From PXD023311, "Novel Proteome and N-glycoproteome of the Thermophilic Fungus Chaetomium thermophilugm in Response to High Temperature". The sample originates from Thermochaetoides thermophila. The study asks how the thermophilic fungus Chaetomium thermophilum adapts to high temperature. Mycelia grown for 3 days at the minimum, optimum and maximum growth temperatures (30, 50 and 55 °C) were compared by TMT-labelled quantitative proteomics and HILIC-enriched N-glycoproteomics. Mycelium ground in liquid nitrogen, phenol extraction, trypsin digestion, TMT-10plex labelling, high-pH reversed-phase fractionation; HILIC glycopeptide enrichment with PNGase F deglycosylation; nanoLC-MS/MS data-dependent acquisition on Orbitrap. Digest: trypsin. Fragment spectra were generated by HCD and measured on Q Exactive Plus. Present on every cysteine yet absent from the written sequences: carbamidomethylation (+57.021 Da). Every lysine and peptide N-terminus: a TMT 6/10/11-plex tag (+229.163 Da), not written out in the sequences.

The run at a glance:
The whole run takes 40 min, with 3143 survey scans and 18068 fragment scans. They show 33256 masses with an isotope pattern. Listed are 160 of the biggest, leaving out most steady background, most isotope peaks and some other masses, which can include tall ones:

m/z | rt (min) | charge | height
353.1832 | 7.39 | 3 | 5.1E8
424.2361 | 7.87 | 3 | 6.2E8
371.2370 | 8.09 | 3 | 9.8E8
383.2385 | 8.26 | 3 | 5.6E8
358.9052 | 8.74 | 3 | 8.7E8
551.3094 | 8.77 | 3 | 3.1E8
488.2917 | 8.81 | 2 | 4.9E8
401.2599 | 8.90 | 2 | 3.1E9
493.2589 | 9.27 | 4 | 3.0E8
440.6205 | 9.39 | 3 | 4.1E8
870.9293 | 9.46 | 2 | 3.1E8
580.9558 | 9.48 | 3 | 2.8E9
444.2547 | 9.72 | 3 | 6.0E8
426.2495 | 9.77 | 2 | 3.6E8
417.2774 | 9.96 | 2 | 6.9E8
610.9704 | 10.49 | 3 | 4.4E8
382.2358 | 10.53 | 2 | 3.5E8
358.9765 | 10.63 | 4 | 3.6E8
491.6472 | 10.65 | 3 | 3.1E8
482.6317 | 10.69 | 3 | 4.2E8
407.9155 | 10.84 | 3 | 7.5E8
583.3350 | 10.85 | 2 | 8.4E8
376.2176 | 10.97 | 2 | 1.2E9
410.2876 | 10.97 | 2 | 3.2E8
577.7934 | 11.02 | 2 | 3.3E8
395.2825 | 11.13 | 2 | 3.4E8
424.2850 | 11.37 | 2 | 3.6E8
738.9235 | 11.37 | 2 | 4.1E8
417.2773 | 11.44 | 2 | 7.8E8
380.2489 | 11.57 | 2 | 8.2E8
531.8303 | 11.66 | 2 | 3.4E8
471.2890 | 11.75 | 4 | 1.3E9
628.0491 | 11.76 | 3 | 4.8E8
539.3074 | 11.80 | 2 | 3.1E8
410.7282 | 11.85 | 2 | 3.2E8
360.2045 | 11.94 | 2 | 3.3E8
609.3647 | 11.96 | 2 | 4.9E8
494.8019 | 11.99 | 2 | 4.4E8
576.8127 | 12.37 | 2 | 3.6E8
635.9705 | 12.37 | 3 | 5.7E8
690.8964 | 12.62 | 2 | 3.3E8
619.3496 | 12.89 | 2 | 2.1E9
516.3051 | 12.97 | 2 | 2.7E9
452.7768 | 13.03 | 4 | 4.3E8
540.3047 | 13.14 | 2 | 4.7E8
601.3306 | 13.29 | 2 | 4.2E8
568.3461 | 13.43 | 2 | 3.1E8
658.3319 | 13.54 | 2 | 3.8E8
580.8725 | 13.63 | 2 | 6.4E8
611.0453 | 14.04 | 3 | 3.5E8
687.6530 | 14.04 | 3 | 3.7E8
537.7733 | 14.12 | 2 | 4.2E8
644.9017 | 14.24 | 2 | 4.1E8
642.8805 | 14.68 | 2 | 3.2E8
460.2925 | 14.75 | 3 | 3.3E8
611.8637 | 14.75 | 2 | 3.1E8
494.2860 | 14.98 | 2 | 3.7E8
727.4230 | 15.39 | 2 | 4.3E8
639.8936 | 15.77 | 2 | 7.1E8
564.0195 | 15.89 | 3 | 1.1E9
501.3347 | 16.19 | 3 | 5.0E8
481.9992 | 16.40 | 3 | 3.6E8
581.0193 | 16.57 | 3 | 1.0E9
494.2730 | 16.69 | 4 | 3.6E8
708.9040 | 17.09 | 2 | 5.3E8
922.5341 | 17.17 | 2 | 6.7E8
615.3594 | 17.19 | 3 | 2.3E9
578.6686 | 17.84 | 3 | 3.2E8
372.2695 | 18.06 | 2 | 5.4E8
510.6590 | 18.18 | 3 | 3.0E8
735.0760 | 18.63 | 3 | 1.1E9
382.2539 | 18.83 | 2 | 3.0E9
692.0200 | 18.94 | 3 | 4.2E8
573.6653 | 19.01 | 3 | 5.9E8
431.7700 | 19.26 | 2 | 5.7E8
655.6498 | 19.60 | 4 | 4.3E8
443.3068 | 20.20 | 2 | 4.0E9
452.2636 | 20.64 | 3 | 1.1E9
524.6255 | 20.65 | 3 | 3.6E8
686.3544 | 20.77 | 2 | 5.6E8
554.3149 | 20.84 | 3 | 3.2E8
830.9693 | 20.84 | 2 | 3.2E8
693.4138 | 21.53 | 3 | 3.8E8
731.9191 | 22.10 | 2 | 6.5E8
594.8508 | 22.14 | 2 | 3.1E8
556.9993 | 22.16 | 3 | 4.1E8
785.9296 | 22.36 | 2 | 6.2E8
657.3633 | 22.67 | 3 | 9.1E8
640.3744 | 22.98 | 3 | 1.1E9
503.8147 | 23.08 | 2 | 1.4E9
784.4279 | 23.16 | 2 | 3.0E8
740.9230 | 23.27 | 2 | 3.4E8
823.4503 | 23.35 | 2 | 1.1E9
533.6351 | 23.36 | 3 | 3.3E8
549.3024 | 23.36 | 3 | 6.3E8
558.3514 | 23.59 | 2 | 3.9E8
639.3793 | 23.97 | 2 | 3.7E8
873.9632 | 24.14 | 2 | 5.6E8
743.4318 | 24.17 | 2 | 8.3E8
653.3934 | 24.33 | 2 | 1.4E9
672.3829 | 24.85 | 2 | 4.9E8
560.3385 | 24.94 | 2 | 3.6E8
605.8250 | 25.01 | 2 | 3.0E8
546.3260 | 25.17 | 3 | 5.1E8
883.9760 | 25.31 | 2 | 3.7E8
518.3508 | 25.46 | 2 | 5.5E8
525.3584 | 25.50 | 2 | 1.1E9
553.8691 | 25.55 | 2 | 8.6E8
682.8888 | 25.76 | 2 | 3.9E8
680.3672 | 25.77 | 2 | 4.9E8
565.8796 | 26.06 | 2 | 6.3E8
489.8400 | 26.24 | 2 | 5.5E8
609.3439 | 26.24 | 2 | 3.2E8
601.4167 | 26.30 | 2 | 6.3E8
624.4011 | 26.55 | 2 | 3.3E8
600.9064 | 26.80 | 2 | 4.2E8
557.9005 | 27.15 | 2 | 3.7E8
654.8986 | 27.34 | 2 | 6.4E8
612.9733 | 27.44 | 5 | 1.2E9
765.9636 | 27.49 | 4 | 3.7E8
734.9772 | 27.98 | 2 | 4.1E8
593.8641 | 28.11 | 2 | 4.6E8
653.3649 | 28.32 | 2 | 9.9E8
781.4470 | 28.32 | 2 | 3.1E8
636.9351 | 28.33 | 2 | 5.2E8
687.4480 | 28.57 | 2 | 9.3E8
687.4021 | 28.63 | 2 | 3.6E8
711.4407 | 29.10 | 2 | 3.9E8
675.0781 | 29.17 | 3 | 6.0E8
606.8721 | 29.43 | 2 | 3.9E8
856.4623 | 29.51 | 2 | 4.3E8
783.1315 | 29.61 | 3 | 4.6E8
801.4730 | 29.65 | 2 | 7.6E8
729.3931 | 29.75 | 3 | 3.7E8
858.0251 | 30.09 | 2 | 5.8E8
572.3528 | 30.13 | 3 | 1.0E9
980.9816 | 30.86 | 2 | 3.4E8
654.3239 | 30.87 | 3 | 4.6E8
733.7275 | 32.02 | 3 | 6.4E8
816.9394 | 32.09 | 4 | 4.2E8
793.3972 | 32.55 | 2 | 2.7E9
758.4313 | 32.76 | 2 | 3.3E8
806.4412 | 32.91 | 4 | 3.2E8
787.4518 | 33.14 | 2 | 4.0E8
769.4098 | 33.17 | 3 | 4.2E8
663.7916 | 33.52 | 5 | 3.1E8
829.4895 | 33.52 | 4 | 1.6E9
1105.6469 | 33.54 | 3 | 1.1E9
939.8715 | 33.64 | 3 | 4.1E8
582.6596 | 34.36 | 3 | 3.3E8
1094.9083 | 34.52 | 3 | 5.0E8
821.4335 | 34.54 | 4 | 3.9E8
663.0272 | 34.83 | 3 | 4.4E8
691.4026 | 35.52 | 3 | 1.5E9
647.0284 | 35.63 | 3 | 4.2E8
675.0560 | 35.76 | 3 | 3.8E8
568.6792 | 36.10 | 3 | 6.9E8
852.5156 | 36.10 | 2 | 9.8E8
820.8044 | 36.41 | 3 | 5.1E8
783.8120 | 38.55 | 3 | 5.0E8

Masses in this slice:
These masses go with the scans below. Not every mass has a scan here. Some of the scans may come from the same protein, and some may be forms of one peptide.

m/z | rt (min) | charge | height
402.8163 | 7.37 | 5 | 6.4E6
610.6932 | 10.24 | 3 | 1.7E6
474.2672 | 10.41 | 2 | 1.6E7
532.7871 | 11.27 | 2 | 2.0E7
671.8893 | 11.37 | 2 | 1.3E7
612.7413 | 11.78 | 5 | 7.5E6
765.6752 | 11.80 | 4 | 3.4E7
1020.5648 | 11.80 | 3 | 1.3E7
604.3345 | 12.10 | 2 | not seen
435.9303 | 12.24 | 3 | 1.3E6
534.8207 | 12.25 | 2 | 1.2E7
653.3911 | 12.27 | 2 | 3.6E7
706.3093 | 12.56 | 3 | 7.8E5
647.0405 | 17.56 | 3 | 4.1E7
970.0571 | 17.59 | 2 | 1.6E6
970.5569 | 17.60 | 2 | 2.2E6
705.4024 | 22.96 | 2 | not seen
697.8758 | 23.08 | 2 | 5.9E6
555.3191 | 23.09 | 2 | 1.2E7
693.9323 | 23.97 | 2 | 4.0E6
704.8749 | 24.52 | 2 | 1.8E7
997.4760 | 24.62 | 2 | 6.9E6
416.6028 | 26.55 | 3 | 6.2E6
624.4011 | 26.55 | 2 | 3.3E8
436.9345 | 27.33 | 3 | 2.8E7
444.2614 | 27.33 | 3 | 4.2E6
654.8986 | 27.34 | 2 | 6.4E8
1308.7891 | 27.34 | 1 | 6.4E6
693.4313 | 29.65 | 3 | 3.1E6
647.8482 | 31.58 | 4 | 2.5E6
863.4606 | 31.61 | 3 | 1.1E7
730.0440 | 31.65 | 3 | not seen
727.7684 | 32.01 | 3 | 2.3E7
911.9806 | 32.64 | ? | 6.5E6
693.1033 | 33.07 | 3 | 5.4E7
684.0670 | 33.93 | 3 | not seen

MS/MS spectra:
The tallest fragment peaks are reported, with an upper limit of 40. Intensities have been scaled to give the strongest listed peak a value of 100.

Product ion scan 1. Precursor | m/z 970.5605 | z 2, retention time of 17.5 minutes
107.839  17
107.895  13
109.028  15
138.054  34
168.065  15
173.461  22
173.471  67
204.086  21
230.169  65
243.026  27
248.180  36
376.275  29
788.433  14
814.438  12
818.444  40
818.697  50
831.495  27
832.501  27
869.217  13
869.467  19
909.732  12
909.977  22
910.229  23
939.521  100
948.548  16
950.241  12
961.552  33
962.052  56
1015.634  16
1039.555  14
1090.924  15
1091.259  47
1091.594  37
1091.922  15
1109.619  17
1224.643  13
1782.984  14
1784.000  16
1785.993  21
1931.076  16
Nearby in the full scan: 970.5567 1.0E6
Interpretation: KEDFTQLNEK selected as M+1 - 0.35; none of these - 0.65
Fragment matches: cleaved tag = 230.169, y1 = 376.275, b3 = 831.495, b3 M+1 = 832.501, y6 = 961.552, y7-NH3 = 1091.594

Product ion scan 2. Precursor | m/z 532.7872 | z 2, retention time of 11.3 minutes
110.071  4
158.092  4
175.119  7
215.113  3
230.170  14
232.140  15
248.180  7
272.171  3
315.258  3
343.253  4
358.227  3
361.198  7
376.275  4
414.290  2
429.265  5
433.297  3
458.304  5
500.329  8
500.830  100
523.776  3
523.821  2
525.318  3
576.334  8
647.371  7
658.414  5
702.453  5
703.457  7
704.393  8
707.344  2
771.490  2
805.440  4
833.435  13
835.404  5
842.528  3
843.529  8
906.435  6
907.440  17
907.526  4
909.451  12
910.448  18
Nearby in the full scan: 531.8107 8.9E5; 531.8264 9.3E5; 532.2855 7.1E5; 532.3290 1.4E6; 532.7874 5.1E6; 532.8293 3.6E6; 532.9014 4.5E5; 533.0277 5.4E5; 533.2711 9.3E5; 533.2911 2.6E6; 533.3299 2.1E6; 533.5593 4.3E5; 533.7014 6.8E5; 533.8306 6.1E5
Interpretation: GAAFAGEGR - 0.99
Fragment matches: y1-NH3 = 158.092, y1 = 175.119, y2-NH3 = 215.113, cleaved tag = 230.170, y2 = 232.140, b2 = 358.227, b3 = 429.265, b4 = 576.334, b5 = 647.371, b6 = 704.393, y7 = 707.344, a7 = 805.440, b7 = 833.435

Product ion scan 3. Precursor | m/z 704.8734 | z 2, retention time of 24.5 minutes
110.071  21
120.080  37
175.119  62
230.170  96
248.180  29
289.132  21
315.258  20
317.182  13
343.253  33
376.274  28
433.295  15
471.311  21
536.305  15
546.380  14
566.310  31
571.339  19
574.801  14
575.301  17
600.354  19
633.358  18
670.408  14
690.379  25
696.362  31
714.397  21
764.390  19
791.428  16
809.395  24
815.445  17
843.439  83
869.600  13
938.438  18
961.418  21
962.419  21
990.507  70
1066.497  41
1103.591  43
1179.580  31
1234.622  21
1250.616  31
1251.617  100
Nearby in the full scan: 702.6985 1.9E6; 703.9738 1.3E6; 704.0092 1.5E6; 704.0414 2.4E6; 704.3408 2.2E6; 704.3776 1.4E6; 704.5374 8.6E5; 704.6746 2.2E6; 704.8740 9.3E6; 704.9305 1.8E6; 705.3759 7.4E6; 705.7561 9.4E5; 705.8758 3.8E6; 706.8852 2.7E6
Interpretation: LQENEFLMR - 0.99
Fragment matches: F immonium = 120.080, y1 = 175.119, cleaved tag = 230.170, y2-NH3 = 289.132, a1 = 315.258, b1 = 343.253, b2 = 471.311, y4 = 566.310, b3 = 600.354, p-NH3 2+ = 696.362, b4 = 714.397, y6 = 809.395, a5 = 815.445, b5 = 843.439, y7 = 938.438, b6 = 990.507, y8 = 1066.497, b7 = 1103.591, b8 = 1234.622

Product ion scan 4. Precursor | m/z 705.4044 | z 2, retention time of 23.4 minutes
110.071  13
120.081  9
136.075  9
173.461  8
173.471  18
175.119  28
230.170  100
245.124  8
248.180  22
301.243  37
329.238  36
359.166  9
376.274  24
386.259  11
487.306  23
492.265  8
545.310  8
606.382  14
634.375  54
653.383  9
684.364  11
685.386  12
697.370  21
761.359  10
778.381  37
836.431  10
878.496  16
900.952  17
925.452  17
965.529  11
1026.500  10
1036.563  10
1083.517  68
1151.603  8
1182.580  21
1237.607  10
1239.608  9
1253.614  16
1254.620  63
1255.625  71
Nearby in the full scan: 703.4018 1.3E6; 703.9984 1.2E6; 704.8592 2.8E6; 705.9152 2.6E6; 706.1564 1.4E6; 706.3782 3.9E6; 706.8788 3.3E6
Interpretation: unknown
A peptide near this m/z would explain some peaks: VGTFPFSANSR (2+), giving y1 = 175.119, b2 = 386.259, b3 = 487.306, b4 = 634.375, y7 = 778.381, b6 = 878.496, y8 = 925.452, b7 = 965.529, y9 = 1026.500, b8 = 1036.563, y10 = 1083.517

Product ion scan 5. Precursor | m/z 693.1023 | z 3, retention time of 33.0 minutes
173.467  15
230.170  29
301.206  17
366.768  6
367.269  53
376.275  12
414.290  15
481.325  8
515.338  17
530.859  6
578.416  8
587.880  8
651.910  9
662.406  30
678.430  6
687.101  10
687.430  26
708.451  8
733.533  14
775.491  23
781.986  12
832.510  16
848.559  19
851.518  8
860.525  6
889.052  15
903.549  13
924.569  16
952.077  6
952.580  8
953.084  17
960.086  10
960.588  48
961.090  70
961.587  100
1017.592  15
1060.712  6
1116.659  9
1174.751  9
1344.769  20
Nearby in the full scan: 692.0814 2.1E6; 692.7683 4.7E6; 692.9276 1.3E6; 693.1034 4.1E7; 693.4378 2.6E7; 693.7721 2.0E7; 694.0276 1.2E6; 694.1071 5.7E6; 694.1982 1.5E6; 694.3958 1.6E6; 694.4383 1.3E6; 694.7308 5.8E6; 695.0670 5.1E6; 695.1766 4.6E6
Interpretation: ALTFLQNVIDKK - 0.99
Fragment matches: cleaved tag = 230.170, b1 = 301.206, y2 2+ = 367.269, y1 = 376.275, b2 = 414.290, y4 2+ = 481.325, b3 = 515.338, y5 2+ = 530.859, y6 2+ = 587.880, y7 2+ = 651.910, b4 = 662.406, p-H2O 3+ = 687.101, p-NH3 3+ = 687.430, y8 2+ = 708.451, y2 = 733.533, b5 = 775.491, y9 2+ = 781.986, y10 2+ = 832.510, y3 = 848.559, b11 2+ = 851.518, y11 2+ = 889.052, b6 = 903.549, b7 = 1017.592, y5 = 1060.712, b8 = 1116.659, y6 = 1174.751, b10 = 1344.769

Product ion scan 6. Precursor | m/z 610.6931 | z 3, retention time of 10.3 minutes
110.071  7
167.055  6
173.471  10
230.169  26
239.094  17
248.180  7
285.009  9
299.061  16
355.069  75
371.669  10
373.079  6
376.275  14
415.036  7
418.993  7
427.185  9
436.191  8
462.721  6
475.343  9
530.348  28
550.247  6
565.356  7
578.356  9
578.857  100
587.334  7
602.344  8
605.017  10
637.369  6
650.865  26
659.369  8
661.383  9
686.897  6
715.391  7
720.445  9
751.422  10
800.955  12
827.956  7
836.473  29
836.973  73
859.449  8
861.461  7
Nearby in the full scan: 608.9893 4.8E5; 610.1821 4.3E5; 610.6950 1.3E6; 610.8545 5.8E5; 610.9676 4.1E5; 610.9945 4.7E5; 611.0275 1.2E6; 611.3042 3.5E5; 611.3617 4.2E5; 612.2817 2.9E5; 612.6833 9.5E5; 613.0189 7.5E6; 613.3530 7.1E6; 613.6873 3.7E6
Interpretation: VENEGQGKPGK - 0.99
Fragment matches: cleaved tag = 230.169, y1 = 376.275, y3 = 530.348, y7 2+ = 565.356, p-NH3 3+ = 605.017, b8 2+ = 650.865, y9 2+ = 686.897, y10 2+ = 751.422

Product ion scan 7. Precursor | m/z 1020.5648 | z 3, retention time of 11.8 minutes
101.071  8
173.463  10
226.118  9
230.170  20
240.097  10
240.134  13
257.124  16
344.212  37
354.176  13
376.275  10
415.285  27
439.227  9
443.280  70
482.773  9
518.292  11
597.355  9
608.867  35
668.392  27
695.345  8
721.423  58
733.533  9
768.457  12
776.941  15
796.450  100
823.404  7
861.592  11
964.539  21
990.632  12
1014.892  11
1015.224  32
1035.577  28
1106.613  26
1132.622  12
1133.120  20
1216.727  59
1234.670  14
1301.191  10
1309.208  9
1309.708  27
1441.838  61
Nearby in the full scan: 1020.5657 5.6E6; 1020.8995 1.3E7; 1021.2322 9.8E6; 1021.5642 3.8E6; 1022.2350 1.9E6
Interpretation: NVPGAQPAAAQQQQPQPEEQKK - 0.99
Fragment matches: Q immonium = 101.071, int QP = 226.118, cleaved tag = 230.170, int PAA = 240.134, int QQ = 257.124, b1 = 344.212, int QQP = 354.176, y1 = 376.275, a2 = 415.285, int PAAAQ = 439.227, b2 = 443.280, b4 = 597.355, y6 2+ = 608.867, b5 = 668.392, y8 2+ = 721.423, y2 = 733.533, a6 = 768.457, y9-NH3 2+ = 776.941, b6 = 796.450, y3 = 861.592, b8 = 964.539, y4 = 990.632, p-NH3 3+ = 1014.892, p-NH3 3+ M+1 = 1015.224, b9 = 1035.577, b10 = 1106.613, y16 2+ = 1132.622, y16 2+ M+1 = 1133.120, y6 = 1216.727, b11 = 1234.670, y20 2+ = 1309.208, y20 2+ M+1 = 1309.708, y8 = 1441.838

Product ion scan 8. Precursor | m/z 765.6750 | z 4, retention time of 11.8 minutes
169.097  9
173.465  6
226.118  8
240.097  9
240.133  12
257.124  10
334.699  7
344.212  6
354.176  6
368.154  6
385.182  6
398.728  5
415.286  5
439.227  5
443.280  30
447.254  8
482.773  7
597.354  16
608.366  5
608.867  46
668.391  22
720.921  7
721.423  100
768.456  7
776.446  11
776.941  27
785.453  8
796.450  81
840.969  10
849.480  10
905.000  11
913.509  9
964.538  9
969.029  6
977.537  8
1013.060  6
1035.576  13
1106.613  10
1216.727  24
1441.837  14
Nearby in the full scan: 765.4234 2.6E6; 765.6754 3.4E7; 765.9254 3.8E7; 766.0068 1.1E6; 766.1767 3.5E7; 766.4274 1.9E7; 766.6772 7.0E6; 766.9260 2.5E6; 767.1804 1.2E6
The same neutral mass as scan 7, in a different charge state and at about the same time. Recurring here: that scan's b6, b8, b9, b10, y6, y6 2+, y8 and y8 2+.
Interpretation: NVPGAQPAAAQQQQPQPEEQKK - 0.99
Fragment matches: int PA = 169.097, int QP = 226.118, int PAA = 240.133, int QQ = 257.124, b1 = 344.212, int QQP = 354.176, int QQQ = 385.182, a2 = 415.286, int PAAAQ = 439.227, b2 = 443.280, b4 = 597.354, y6 2+ = 608.867, b5 = 668.391, y8 2+ = 721.423, a6 = 768.456, y9-H2O 2+ = 776.446, y9-NH3 2+ = 776.941, y9 2+ = 785.453, b6 = 796.450, y10-NH3 2+ = 840.969, y10 2+ = 849.480, y11-NH3 2+ = 905.000, y11 2+ = 913.509, b8 = 964.538, y12-NH3 2+ = 969.029, y12 2+ = 977.537, y13 2+ = 1013.060, b9 = 1035.576, b10 = 1106.613, y6 = 1216.727, y8 = 1441.837

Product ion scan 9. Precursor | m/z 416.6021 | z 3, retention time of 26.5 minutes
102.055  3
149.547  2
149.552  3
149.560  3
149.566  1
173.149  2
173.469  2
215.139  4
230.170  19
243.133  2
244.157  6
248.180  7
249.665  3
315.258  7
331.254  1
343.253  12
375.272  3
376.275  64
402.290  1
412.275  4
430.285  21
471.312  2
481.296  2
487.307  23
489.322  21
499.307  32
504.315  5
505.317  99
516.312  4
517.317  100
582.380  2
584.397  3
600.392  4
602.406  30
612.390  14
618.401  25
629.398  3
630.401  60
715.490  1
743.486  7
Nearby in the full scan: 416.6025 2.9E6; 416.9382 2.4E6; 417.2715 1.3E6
Interpretation: ISSLLEK - 0.99
Fragment matches: E immonium = 102.055, int LE-CO = 215.139, cleaved tag = 230.170, int LE = 243.133, y2-H2O 2+ = 244.157, a1 = 315.258, b1 = 343.253, y1 = 376.275, a2 = 402.290, b2-H2O = 412.275, b2 = 430.285, y2-H2O = 487.307, a3 = 489.322, b3-H2O = 499.307, y2 = 505.317, b3 = 517.317, y3-H2O = 600.392, a4 = 602.406, b4-H2O = 612.390, y3 = 618.401, b4 = 630.401, a5 = 715.490, b5 = 743.486

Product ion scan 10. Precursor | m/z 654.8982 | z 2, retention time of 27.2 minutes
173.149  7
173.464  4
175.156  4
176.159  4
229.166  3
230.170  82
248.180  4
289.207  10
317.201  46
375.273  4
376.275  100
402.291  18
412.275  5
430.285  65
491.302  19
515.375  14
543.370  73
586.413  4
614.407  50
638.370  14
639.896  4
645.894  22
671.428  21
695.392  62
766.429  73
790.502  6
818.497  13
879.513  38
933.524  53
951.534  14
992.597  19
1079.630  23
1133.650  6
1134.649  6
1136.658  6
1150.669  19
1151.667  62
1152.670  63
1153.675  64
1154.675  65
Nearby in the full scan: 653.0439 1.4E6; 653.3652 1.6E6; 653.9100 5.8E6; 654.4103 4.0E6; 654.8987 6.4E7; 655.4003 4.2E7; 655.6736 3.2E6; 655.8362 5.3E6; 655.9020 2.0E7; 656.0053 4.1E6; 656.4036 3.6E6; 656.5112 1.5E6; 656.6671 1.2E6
Interpretation: SLLAGFDK - 0.99
Fragment matches: cleaved tag = 230.170, a1 = 289.207, b1 = 317.201, y1 = 376.275, a2 = 402.291, b2-H2O = 412.275, b2 = 430.285, y2 = 491.302, a3 = 515.375, b3 = 543.370, a4 = 586.413, b4 = 614.407, y3 = 638.370, p-H2O 2+ = 645.894, b5 = 671.428, y4 = 695.392, y5 = 766.429, a6 = 790.502, b6 = 818.497, y6 = 879.513, b7 = 933.524, y7 = 992.597

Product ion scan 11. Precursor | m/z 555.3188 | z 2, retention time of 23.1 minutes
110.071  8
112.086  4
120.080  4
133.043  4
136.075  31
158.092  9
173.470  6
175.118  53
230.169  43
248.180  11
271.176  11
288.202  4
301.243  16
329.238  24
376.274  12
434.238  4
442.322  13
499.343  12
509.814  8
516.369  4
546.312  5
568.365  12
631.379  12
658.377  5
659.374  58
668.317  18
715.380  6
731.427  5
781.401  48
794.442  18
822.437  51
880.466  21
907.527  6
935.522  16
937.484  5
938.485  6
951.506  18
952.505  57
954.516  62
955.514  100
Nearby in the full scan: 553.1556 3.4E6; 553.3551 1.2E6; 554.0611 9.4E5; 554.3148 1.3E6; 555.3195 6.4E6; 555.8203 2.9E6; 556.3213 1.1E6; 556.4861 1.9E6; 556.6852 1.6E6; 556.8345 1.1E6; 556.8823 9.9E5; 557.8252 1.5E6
Interpretation: VLGCYLR - 0.99
Fragment matches: R-NH3 immonium = 112.086, C(cam) immonium = 133.043, Y immonium = 136.075, y1-NH3 = 158.092, y1 = 175.118, cleaved tag = 230.169, y2-NH3 = 271.176, y2 = 288.202, a1 = 301.243, b1 = 329.238, y3-NH3 = 434.238, b2 = 442.322, b3 = 499.343, p-H2O 2+ = 546.312, a4 = 631.379, b4 = 659.374, y5 = 668.317, y6 = 781.401, a5 = 794.442, b5 = 822.437, a6 = 907.527, b6 = 935.522

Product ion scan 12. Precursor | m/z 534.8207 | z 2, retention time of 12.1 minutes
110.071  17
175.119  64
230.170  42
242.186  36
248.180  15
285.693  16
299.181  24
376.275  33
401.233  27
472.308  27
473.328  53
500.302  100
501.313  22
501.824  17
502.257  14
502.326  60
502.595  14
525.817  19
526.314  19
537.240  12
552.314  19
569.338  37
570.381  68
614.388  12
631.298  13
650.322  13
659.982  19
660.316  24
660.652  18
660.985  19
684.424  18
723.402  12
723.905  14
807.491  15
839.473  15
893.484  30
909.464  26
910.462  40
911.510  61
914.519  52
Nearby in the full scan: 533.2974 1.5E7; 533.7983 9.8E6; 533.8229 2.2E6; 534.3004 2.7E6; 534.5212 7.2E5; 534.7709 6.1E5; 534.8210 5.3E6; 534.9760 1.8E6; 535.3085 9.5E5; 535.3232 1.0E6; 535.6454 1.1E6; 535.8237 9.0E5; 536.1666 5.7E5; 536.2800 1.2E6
Interpretation: GNVPPLSR - 0.95
Fragment matches: y1 = 175.119, cleaved tag = 230.170, b2 = 401.233, a3 = 472.308, b3 = 500.302, p-H2O 2+ = 525.817, p-H2O 2+ M+1 = 526.314, y5-NH3 = 552.314, y5 = 569.338, b6 = 807.491

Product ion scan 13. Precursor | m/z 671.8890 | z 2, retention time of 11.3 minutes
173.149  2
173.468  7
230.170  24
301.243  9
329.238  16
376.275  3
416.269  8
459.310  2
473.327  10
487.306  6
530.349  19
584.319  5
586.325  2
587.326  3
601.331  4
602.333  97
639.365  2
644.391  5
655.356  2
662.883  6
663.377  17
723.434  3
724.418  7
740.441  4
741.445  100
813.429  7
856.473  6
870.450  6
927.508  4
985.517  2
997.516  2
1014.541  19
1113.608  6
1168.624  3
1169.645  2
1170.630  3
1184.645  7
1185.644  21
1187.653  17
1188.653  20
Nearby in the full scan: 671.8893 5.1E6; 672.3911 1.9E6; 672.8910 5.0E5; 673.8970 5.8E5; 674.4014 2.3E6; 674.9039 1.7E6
Interpretation: VSADPNGPK - 0.99
Fragment matches: cleaved tag = 230.170, a1 = 301.243, b1 = 329.238, y1 = 376.275, b2 = 416.269, a3 = 459.310, y2 = 473.327, b3 = 487.306, y3 = 530.349, b4-H2O = 584.319, b4 = 602.333, y4 = 644.391, p-H2O 2+ = 662.883, p-NH3 2+ = 663.377, y5-NH3 = 724.418, y5 = 741.445, b6 = 813.429, y6 = 856.473, b7 = 870.450, y7 = 927.508, y8-NH3 = 997.516, y8 = 1014.541

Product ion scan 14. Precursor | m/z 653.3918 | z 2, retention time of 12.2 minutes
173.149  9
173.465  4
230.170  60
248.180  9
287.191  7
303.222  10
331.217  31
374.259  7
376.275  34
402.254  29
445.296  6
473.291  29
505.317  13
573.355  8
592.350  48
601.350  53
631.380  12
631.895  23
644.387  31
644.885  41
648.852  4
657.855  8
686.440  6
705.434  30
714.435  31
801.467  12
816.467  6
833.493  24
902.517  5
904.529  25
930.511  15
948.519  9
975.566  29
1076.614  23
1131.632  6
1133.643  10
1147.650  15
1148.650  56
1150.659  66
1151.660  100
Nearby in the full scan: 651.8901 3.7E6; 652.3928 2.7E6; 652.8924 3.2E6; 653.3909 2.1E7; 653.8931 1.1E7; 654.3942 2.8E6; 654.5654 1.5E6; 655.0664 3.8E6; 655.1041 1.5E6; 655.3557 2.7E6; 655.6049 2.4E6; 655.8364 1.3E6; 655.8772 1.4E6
Interpretation: TAAQISEK - 0.99
Fragment matches: cleaved tag = 230.170, a1 = 303.222, b1 = 331.217, a2 = 374.259, y1 = 376.275, b2 = 402.254, a3 = 445.296, b3 = 473.291, y2 = 505.317, a4 = 573.355, y3 = 592.350, b4 = 601.350, p-H2O 2+ = 644.387, p-H2O 2+ M+1 = 644.885, a5 = 686.440, y4 = 705.434, b5 = 714.435, b6 = 801.467, y5-NH3 = 816.467, y5 = 833.493, a7 = 902.517, y6 = 904.529, b7 = 930.511, y7 = 975.566

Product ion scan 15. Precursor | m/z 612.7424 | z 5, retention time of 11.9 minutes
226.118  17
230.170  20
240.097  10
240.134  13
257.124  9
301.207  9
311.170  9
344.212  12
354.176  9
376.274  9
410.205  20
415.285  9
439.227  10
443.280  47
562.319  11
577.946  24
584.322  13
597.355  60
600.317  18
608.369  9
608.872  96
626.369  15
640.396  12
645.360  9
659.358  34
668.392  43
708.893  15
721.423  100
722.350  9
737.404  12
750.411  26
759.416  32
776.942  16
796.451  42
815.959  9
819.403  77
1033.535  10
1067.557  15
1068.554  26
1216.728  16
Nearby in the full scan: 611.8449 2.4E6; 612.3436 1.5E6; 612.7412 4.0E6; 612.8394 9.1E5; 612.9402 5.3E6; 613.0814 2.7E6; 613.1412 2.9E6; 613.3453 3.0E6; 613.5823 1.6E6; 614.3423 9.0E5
Same neutral mass as scan 7, at another charge and at about the same time. The peaks in common include that scan's b2, b4, b5, b6, y1, y6, y6 2+ and y8 2+.
Interpretation: NVPGAQPAAAQQQQPQPEEQKK - 0.90
Fragment matches: int QP = 226.118, cleaved tag = 230.170, int PAA = 240.134, int QQ = 257.124, int PAAA = 311.170, b1 = 344.212, int QQP = 354.176, y1 = 376.274, a2 = 415.285, int PAAAQ = 439.227, b2 = 443.280, b4 = 597.355, y6 2+ = 608.872, a5 = 640.396, b5 = 668.392, y8 2+ = 721.423, y9-NH3 2+ = 776.942, b6 = 796.451, y6 = 1216.728

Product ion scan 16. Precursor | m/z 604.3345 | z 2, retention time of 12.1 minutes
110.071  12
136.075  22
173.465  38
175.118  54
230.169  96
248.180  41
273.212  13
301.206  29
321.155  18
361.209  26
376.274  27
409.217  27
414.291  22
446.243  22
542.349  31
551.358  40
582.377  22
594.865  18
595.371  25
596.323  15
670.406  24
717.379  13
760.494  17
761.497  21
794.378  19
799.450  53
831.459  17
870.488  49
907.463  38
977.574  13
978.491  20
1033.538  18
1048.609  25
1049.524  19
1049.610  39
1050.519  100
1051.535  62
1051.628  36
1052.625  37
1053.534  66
Interpretation: ALQQEAYR - 0.99
Fragment matches: Y immonium = 136.075, y1 = 175.118, cleaved tag = 230.169, a1 = 273.212, b1 = 301.206, y2-NH3 = 321.155, y3 = 409.217, b2 = 414.291, b3 = 542.349, b4 = 670.406, y6 = 794.378, b5 = 799.450, b6 = 870.488, y7 = 907.463

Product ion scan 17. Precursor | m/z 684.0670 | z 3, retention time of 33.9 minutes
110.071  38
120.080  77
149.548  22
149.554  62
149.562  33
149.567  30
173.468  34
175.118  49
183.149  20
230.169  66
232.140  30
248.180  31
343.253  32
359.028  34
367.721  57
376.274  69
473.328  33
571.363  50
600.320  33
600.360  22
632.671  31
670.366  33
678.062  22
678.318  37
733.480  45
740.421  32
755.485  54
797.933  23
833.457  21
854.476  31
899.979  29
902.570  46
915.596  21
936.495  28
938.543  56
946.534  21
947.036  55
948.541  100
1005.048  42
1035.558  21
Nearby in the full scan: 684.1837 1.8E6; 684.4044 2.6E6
Interpretation: LIDLAFLVSDSKDR - 0.99
Fragment matches: F immonium = 120.080, y1 = 175.118, cleaved tag = 230.169, b1 = 343.253, y4 2+ = 367.721, b3 = 571.363, p-H2O 3+ = 678.062, y11 2+ = 740.421, b5 = 755.485, y12 2+ = 797.933, y13 2+ = 854.476, y6 = 936.495, b13 2+ = 938.543, y7 = 1035.558

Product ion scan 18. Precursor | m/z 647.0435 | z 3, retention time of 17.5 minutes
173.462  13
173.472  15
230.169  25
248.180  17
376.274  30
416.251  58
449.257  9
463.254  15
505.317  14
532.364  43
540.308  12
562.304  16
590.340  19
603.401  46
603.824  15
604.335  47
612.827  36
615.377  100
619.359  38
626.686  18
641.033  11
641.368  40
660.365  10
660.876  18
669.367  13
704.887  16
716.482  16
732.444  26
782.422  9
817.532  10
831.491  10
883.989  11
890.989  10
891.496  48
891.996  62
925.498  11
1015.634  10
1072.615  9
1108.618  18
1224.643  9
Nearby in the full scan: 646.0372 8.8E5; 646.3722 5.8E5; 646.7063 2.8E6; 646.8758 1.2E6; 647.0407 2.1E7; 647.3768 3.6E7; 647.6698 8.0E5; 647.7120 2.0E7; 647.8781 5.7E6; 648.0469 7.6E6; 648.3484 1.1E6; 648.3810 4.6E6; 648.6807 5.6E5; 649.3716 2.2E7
Interpretation: KEDFTQLNEK - 0.90
Fragment matches: cleaved tag = 230.169, y1 = 376.274, b3 2+ = 416.251, y2 = 505.317, b5 2+ = 540.308, b6 2+ = 604.335, y3 = 619.359, p-H2O 3+ = 641.033, p-NH3 3+ = 641.368, b7 2+ = 660.876, y4 = 732.444, b9 2+ = 782.422, b3 = 831.491, y7 = 1108.618

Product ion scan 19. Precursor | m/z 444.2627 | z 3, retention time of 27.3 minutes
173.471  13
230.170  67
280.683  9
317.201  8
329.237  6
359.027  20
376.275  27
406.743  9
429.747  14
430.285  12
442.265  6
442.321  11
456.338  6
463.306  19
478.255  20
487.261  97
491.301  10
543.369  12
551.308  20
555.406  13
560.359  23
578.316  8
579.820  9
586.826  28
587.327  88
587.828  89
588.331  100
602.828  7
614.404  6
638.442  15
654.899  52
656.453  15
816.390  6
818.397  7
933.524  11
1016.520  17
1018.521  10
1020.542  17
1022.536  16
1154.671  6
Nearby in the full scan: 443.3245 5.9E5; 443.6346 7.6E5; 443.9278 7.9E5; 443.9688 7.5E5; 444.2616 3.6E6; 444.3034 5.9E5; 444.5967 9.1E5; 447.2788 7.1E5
Interpretation: SLLAGFDK with a sodium ion in place of a proton (+21.982 Da) (unlocalised) - 0.40; none of these - 0.60
Fragment matches: cleaved tag = 230.170, b1 = 317.201, y1 = 376.275, b2 = 430.285, b3 = 543.369, b4 = 614.404

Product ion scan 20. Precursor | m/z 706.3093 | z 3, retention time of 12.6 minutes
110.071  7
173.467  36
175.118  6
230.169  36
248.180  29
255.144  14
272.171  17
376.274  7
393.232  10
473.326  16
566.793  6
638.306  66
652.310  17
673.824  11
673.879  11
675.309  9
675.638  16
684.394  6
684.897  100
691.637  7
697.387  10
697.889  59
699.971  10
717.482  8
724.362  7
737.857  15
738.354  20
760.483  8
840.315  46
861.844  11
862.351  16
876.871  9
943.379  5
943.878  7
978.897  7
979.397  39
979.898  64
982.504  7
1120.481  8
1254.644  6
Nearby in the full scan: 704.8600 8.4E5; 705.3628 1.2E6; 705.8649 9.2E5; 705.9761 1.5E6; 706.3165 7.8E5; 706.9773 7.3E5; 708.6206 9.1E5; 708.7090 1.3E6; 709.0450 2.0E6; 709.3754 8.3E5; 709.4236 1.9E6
Interpretation: no peptide assigned

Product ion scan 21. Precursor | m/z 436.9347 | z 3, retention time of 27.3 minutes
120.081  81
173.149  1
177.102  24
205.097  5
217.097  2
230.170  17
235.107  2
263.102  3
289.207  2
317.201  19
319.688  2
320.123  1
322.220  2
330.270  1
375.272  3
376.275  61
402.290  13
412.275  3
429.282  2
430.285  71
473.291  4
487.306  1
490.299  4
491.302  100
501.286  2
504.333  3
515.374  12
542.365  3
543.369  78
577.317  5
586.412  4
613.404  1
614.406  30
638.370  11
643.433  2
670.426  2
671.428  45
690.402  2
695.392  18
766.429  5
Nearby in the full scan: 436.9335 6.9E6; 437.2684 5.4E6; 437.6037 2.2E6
Same neutral mass as scan 10, in a different charge state and at about the same time. Recurring here: scan 10's b3, b4, b5, y1, y2, y3, y4 and y5.
Interpretation: SLLAGFDK - 0.99
Fragment matches: F immonium = 120.081, int GF-CO = 177.102, int GF = 205.097, cleaved tag = 230.170, int FD-CO = 235.107, int FD = 263.102, a1 = 289.207, b1 = 317.201, y3 2+ = 319.688, int GFD = 320.123, y1 = 376.275, a2 = 402.290, b2-H2O = 412.275, b2 = 430.285, y2-H2O = 473.291, y2 = 491.302, a3 = 515.374, b3 = 543.369, a4 = 586.412, b4 = 614.406, y3 = 638.370, a5 = 643.433, b5 = 671.428, y4 = 695.392, y5 = 766.429

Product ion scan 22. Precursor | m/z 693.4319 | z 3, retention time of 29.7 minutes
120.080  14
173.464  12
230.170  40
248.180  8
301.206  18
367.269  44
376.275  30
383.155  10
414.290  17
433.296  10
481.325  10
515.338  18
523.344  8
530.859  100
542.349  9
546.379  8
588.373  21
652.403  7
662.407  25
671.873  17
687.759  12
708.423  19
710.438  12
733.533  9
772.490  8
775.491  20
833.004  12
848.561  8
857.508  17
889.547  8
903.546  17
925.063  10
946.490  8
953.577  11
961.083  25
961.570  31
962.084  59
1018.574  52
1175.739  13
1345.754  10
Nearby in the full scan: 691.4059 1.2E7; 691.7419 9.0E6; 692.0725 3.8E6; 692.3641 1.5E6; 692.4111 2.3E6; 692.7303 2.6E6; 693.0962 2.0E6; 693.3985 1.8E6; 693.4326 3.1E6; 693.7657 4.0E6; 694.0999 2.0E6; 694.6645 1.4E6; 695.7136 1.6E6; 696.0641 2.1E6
Relative to scan 5, this peptide measures about 0.99 Da heavier. The peaks in common include that scan's b5, b6, y1, y2, y2 2+, y3, y4 2+ and y5 2+. Moved by the same mass, divided by the ion's charge: scan 5's b7 to 1018.574, b10 to 1345.754, y6 to 1175.739, y6 2+ to 588.373, y7 2+ to 652.403.
Interpretation: ALTFLQN(+0.98)VIDKK - 0.99
Fragment matches: F immonium = 120.080, cleaved tag = 230.170, b1 = 301.206, y2 2+ = 367.269, y1 = 376.275, b2 = 414.290, y4 2+ = 481.325, b3 = 515.338, y5 2+ = 530.859, y6 2+ = 588.373, y7 2+ = 652.403, b4 = 662.407, p-NH3 3+ = 687.759, y2 = 733.533, b5 = 775.491, y10 2+ = 833.004, y3 = 848.561, y11 2+ = 889.547, b6 = 903.546, b7 = 1018.574, y6 = 1175.739, b10 = 1345.754

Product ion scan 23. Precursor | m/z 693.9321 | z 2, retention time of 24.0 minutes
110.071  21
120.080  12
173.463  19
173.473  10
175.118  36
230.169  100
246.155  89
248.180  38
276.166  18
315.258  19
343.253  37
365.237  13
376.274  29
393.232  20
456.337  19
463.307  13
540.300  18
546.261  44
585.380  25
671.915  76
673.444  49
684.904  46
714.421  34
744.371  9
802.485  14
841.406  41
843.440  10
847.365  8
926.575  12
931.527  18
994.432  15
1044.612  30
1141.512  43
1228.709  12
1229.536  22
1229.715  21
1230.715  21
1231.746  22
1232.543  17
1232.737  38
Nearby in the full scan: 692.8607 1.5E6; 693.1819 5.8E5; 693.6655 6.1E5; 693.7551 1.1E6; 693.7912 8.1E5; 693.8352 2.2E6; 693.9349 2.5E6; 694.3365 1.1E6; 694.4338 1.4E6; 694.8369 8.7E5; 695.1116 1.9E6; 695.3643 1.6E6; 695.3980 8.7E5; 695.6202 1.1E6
Interpretation: ILEQ(+0.98)PLSK - 0.99
Fragment matches: cleaved tag = 230.169, a1 = 315.258, b1 = 343.253, y1 = 376.274, y5-NH3 2+ = 393.232, b2 = 456.337, y2 = 463.307, b3 = 585.380, y4 = 673.444, b4 = 714.421, y5 = 802.485, y6 = 931.527, y7 = 1044.612

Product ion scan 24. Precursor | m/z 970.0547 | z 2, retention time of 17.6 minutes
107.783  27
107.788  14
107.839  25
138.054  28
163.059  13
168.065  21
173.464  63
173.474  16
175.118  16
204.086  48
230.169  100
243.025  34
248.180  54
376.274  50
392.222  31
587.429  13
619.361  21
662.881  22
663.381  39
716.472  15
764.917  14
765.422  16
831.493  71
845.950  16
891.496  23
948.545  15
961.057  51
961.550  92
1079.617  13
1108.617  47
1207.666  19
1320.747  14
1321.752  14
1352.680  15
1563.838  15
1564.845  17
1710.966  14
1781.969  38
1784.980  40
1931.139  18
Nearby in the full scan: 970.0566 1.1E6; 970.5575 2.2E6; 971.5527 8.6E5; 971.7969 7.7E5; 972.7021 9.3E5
Same neutral mass as scan 18, in a different charge state and at about the same time. The peaks in common include scan 18's b3, y1, y3 and y7.
Interpretation: KEDFTQLNEK - 0.99
Fragment matches: cleaved tag = 230.169, y1 = 376.274, b1 = 587.429, y3 = 619.361, b2 = 716.472, b3 = 831.493, p-H2O 2+ = 961.057, y6 = 961.550, b5 = 1079.617, y7 = 1108.617, b6 = 1207.666, b7 = 1320.747, b7 M+1 = 1321.752, y9 = 1352.680, b9 = 1563.838, b9 M+1 = 1564.845

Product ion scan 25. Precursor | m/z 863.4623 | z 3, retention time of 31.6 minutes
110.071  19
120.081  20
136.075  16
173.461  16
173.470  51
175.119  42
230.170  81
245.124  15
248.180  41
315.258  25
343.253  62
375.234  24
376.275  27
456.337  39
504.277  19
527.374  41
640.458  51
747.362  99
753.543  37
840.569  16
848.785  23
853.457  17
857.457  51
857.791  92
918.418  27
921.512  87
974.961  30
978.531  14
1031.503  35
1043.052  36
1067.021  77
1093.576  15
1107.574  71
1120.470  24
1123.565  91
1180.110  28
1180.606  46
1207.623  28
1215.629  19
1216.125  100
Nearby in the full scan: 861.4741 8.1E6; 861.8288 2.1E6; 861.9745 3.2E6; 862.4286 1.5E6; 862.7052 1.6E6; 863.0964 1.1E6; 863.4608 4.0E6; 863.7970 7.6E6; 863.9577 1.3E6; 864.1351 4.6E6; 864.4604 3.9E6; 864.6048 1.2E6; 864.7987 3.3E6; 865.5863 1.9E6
Interpretation: LLALLSSGNTLREEDNEEISR - 0.99
Fragment matches: y1 = 175.119, cleaved tag = 230.170, y2-NH3 = 245.124, a1 = 315.258, b1 = 343.253, y3 = 375.234, b2 = 456.337, y4 = 504.277, b3 = 527.374, b4 = 640.458, y6 = 747.362, b5 = 753.543, b6 = 840.569, p-H2O 3+ = 857.457, p-NH3 3+ = 857.791, y16 2+ = 918.418, b15 2+ = 921.512, y17 2+ = 974.961, b16 2+ = 978.531, y18 2+ = 1031.503, b17 2+ = 1043.052, y19 2+ = 1067.021, b18 2+ = 1107.574, y9 = 1120.470, y20 2+ = 1123.565, b20 2+ = 1207.623

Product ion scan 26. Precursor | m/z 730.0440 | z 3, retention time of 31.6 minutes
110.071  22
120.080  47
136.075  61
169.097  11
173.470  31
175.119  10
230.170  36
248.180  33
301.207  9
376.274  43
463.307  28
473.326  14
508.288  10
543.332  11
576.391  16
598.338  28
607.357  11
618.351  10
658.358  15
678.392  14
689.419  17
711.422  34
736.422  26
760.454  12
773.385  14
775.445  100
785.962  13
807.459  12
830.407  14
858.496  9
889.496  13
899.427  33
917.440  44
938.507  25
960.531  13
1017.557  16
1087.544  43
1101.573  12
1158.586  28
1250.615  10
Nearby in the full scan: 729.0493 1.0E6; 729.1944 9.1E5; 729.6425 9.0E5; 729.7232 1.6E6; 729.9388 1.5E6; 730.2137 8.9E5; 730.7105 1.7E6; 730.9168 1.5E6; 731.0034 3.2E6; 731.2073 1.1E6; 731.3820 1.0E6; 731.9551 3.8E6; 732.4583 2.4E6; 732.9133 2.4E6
Interpretation: EALDDGSLGYYPAVSVFR - 0.98
Fragment matches: F immonium = 120.080, Y immonium = 136.075, int PA = 169.097, y1 = 175.119, cleaved tag = 230.170, y4 = 508.288, b3 = 543.332, y5 = 607.357, b4 = 658.358, y6 = 678.392, b5 = 773.385, y7 = 775.445, b6 = 830.407, b7-H2O = 899.427, b7 = 917.440, y8 = 938.507, b9 = 1087.544, y9 = 1101.573, y10 = 1158.586, b10 = 1250.615

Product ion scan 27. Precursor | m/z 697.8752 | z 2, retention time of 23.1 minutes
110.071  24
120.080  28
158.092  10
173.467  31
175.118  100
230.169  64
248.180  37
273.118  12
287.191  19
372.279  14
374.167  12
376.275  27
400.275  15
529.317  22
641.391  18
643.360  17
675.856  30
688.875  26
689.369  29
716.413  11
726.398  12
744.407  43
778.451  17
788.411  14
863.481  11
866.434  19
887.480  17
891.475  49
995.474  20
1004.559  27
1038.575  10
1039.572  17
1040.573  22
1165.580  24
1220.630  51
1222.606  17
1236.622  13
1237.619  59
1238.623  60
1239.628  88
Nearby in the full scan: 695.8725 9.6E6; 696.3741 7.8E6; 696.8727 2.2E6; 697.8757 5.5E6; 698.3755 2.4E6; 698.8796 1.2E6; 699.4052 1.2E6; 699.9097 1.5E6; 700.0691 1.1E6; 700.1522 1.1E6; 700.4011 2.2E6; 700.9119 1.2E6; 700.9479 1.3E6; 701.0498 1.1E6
Interpretation: GIENTFLTDR - 0.99
Fragment matches: F immonium = 120.080, y1-NH3 = 158.092, y1 = 175.118, cleaved tag = 230.169, y2-NH3 = 273.118, b1 = 287.191, a2 = 372.279, y3-NH3 = 374.167, b2 = 400.275, b3 = 529.317, b4 = 643.360, p-H2O 2+ = 688.875, p-NH3 2+ = 689.369, a5 = 716.413, b5-H2O = 726.398, b5 = 744.407, a6 = 863.481, y7 = 866.434, b6 = 891.475, y8 = 995.474, b7 = 1004.559, b9 = 1220.630

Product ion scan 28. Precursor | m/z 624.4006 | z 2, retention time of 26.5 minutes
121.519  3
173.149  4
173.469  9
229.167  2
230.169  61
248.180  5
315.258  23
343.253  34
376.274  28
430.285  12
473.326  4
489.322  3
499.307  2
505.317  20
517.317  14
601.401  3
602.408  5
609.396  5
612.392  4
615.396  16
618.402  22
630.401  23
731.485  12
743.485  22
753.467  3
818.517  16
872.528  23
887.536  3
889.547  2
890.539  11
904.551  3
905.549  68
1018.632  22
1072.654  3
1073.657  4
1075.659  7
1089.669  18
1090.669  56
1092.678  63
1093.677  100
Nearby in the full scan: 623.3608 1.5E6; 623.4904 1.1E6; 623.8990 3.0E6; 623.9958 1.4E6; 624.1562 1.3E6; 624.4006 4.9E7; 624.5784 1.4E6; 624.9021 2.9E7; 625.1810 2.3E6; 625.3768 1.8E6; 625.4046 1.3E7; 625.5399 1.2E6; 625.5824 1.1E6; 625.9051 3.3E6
Same neutral mass as scan 9, in a different charge state and at about the same time. Recurring here: scan 9's b1, b2, b3, b4, b5, y1, y2 and y3.
Interpretation: ISSLLEK - 0.99
Fragment matches: cleaved tag = 230.169, a1 = 315.258, b1 = 343.253, y1 = 376.274, b2 = 430.285, a3 = 489.322, b3-H2O = 499.307, y2 = 505.317, b3 = 517.317, a4 = 602.408, b4-H2O = 612.392, p-H2O 2+ = 615.396, y3 = 618.402, b4 = 630.401, y4 = 731.485, b5 = 743.485, y5 = 818.517, b6 = 872.528, y6-H2O = 887.536, y6 = 905.549

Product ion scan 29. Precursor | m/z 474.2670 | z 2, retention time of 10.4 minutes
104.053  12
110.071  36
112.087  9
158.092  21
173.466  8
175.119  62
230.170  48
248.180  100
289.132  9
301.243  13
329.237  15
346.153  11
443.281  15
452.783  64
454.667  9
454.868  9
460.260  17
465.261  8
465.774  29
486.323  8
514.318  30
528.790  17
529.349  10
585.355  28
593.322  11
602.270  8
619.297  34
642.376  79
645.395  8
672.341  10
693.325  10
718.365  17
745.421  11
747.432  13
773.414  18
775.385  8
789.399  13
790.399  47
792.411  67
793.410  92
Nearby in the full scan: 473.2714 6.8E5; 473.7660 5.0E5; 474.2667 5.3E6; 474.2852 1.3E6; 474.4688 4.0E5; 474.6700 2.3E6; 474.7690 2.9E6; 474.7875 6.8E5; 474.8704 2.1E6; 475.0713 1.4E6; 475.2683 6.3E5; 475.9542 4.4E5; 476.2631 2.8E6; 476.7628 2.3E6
Interpretation: VNAAGMR - 0.99
Fragment matches: M immonium = 104.053, R-NH3 immonium = 112.087, y1-NH3 = 158.092, y1 = 175.119, cleaved tag = 230.170, y2-NH3 = 289.132, a1 = 301.243, b1 = 329.237, y3-NH3 = 346.153, b2 = 443.281, p-H2O 2+ = 465.261, a3 = 486.323, b3 = 514.318, b4 = 585.355, y6-NH3 = 602.270, y6 = 619.297, b5 = 642.376, a6 = 745.421, b6 = 773.414

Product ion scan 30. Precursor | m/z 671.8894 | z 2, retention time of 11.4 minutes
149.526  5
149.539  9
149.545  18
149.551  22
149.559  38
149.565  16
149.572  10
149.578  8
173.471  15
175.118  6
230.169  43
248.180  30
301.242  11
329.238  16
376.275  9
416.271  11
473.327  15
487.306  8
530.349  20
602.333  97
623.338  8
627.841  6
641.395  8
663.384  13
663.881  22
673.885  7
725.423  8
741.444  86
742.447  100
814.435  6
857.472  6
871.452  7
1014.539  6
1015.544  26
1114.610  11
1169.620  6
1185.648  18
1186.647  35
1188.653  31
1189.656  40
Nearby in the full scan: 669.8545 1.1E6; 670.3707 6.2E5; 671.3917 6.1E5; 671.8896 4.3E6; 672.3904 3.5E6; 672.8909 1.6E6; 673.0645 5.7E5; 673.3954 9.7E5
The same precursor as scan 13 and at about the same time. Shared peaks include scan 13's b2, b3, b4, y1, y2, y3, y5 and y8.
Interpretation: VSADPNGPK - 0.99
Fragment matches: cleaved tag = 230.169, a1 = 301.242, b1 = 329.238, y1 = 376.275, b2 = 416.271, y2 = 473.327, b3 = 487.306, y3 = 530.349, b4 = 602.333, y5 = 741.444, y8 = 1014.539

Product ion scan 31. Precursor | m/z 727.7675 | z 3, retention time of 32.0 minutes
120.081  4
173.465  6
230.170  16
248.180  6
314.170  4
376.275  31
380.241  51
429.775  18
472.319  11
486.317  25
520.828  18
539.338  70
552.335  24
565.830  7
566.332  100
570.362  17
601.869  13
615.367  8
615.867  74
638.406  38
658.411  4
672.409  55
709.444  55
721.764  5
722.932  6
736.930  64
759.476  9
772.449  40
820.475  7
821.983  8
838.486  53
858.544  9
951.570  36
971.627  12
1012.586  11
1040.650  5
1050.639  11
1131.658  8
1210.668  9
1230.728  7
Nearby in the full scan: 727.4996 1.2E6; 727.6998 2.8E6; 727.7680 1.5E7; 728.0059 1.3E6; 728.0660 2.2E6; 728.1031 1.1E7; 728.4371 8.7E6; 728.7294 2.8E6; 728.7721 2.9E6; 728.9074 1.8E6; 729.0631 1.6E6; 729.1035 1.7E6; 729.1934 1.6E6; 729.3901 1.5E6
Interpretation: KGDVICVLEAVYK - 0.99
Fragment matches: cleaved tag = 230.170, int LEA = 314.170, y1 = 376.275, b3 2+ = 380.241, b4 2+ = 429.775, b5 2+ = 486.317, y2 = 539.338, b6 2+ = 566.332, b7 2+ = 615.867, y3 = 638.406, b8 2+ = 672.409, y4 = 709.444, p-H2O 3+ = 721.764, b9 2+ = 736.930, b3 = 759.476, b10 2+ = 772.449, y5-H2O = 820.475, b11 2+ = 821.983, y5 = 838.486, b4 = 858.544, y6 = 951.570, b5 = 971.627, y7 = 1050.639, b6 = 1131.658, y8 = 1210.668, b7 = 1230.728

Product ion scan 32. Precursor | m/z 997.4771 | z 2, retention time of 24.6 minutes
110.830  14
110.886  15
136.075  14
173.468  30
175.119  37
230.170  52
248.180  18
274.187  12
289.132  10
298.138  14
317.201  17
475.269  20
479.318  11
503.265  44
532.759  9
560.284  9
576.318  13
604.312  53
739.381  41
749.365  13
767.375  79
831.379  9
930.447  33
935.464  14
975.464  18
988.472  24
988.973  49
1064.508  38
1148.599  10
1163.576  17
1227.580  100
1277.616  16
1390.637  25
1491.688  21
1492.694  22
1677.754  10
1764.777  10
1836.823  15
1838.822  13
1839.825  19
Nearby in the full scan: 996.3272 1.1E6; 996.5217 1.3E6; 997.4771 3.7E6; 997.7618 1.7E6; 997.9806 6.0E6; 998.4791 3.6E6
Interpretation: SGETYPAEVNYTFMR - 0.99
Fragment matches: Y immonium = 136.075, y1 = 175.119, cleaved tag = 230.170, y2-NH3 = 289.132, int PAE = 298.138, b1 = 317.201, a3 = 475.269, b3 = 503.265, a4 = 576.318, b4 = 604.312, a5 = 739.381, b5-H2O = 749.365, b5 = 767.375, y6 = 831.379, y7 = 930.447, b7 = 935.464, p-H2O 2+ = 988.472, p-H2O 2+ M+1 = 988.973, b8 = 1064.508, b9 = 1163.576, y10 = 1227.580, b10 = 1277.616, y11 = 1390.637, y12 = 1491.688, y12 M+1 = 1492.694, y14 = 1677.754

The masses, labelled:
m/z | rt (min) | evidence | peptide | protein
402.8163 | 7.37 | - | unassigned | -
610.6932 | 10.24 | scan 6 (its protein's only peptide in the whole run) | VENEGQGKPGK | Tyrosine specific protein phosphatases domain-containing protein (G0S893) (rests on one peptide)
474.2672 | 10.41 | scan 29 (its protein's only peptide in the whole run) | VNAAGMR | Metallo-beta-lactamase domain-containing protein (G0SBA0) (rests on one peptide)
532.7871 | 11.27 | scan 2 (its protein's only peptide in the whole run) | GAAFAGEGR | Thioredoxin domain-containing protein (G0RYY6) (rests on one peptide)
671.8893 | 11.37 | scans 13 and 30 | VSADPNGPK | Class E vacuolar protein-sorting machinery protein HSE1 (G0SAH4)
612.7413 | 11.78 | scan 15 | NVPGAQPAAAQQQQPQPEEQKK | Dolichyl-phosphate-mannose--protein mannosyltransferase (G0S039)
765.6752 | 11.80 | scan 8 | NVPGAQPAAAQQQQPQPEEQKK | Dolichyl-phosphate-mannose--protein mannosyltransferase (G0S039)
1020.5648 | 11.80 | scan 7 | NVPGAQPAAAQQQQPQPEEQKK | Dolichyl-phosphate-mannose--protein mannosyltransferase (G0S039)
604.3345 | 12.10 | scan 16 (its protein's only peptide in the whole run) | ALQQEAYR | Uncharacterized protein (G0SAI6) (rests on one peptide)
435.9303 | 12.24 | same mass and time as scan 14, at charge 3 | TAAQISEK | Putative curved DNA-binding protein (G0S4S7)
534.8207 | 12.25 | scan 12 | GNVPPLSR | Importin N-terminal domain-containing protein (G0SFF4)
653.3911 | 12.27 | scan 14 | TAAQISEK | Putative curved DNA-binding protein (G0S4S7)
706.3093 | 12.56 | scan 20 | unassigned | -
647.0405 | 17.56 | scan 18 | KEDFTQLNEK | Class E vacuolar protein-sorting machinery protein HSE1 (G0SAH4)
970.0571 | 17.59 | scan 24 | KEDFTQLNEK | Class E vacuolar protein-sorting machinery protein HSE1 (G0SAH4)
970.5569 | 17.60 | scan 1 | KEDFTQLNEK selected as M+1 (only a guess) | Class E vacuolar protein-sorting machinery protein HSE1 (G0SAH4), if the peptide is right
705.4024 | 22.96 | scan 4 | unassigned | -
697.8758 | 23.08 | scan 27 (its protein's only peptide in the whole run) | GIENTFLTDR | DNA-directed RNA polymerase subunit beta (G0SBR6) (rests on one peptide)
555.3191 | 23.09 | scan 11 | VLGCYLR | Dolichyl-phosphate-mannose--protein mannosyltransferase (G0S039)
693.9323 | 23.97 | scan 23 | ILEQ(+0.98)PLSK | Putative curved DNA-binding protein (G0S4S7)
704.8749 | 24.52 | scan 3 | LQENEFLMR | Importin N-terminal domain-containing protein (G0SFF4)
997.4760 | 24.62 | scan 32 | SGETYPAEVNYTFMR | Dolichyl-phosphate-mannose--protein mannosyltransferase (G0S039)
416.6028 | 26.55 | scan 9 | ISSLLEK | Putative curved DNA-binding protein (G0S4S7)
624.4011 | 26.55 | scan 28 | ISSLLEK | Putative curved DNA-binding protein (G0S4S7)
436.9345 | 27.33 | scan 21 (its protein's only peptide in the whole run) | SLLAGFDK | Acyl carrier protein (G0SBG9) (rests on one peptide)
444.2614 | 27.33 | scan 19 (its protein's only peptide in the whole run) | SLLAGFDK with a sodium ion in place of a proton (+21.982 Da) (unlocalised) (only a guess) | Acyl carrier protein (G0SBG9), if the peptide is right (rests on one peptide)
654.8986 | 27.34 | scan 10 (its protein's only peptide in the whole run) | SLLAGFDK | Acyl carrier protein (G0SBG9) (rests on one peptide)
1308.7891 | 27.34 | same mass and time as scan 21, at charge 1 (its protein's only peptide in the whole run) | SLLAGFDK | Acyl carrier protein (G0SBG9) (rests on one peptide)
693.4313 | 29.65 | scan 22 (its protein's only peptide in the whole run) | ALTFLQN(+0.98)VIDKK | Large ribosomal subunit protein uL22 (G0SGY1) (rests on one peptide)
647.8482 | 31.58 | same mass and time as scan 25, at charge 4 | LLALLSSGNTLREEDNEEISR | Class E vacuolar protein-sorting machinery protein HSE1 (G0SAH4)
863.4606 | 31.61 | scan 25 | LLALLSSGNTLREEDNEEISR | Class E vacuolar protein-sorting machinery protein HSE1 (G0SAH4)
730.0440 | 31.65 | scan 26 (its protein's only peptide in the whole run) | EALDDGSLGYYPAVSVFR | B30.2/SPRY domain-containing protein (G0S8A7) (rests on one peptide)
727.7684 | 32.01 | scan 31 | KGDVICVLEAVYK | Class E vacuolar protein-sorting machinery protein HSE1 (G0SAH4)
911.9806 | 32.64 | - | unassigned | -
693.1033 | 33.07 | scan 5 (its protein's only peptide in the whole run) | ALTFLQNVIDKK | Large ribosomal subunit protein uL22 (G0SGY1) (rests on one peptide)
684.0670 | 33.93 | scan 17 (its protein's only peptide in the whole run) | LIDLAFLVSDSKDR | Mannan polymerase II complex ANP1 subunit-like protein (G0S628) (rests on one peptide)

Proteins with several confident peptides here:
- Scans 3 and 12: 2 peptides of Importin N-terminal domain-containing protein (CTHT_0061850, G0SFF4, Chaetomium thermophilum). These scans cover residues 561-569 and 690-697 of its 958 residues.
- Scans 7, 8, 11, 15 and 32: 3 peptides of Dolichyl-phosphate-mannose--protein mannosyltransferase (CTHT_0008630, G0S039, Chaetomium thermophilum). These scans cover residues 23-44, 132-146 and 480-486 of its 740 residues.
- Scans 9, 14, 23 and 28: 3 peptides of Putative curved DNA-binding protein (CTHT_0023380, G0S4S7, Chaetomium thermophilum). These scans cover residues 23-30, 188-194 and 376-383 of its 415 residues.
- Scans 13, 18, 24, 25, 30 and 31: 4 peptides of Class E vacuolar protein-sorting machinery protein HSE1 (CTHT_0042300, G0SAH4, Chaetomium thermophilum). These scans cover residues 37-45, 249-261, 311-331 and 354-363 of its 696 residues. Scan 1 may belong here too.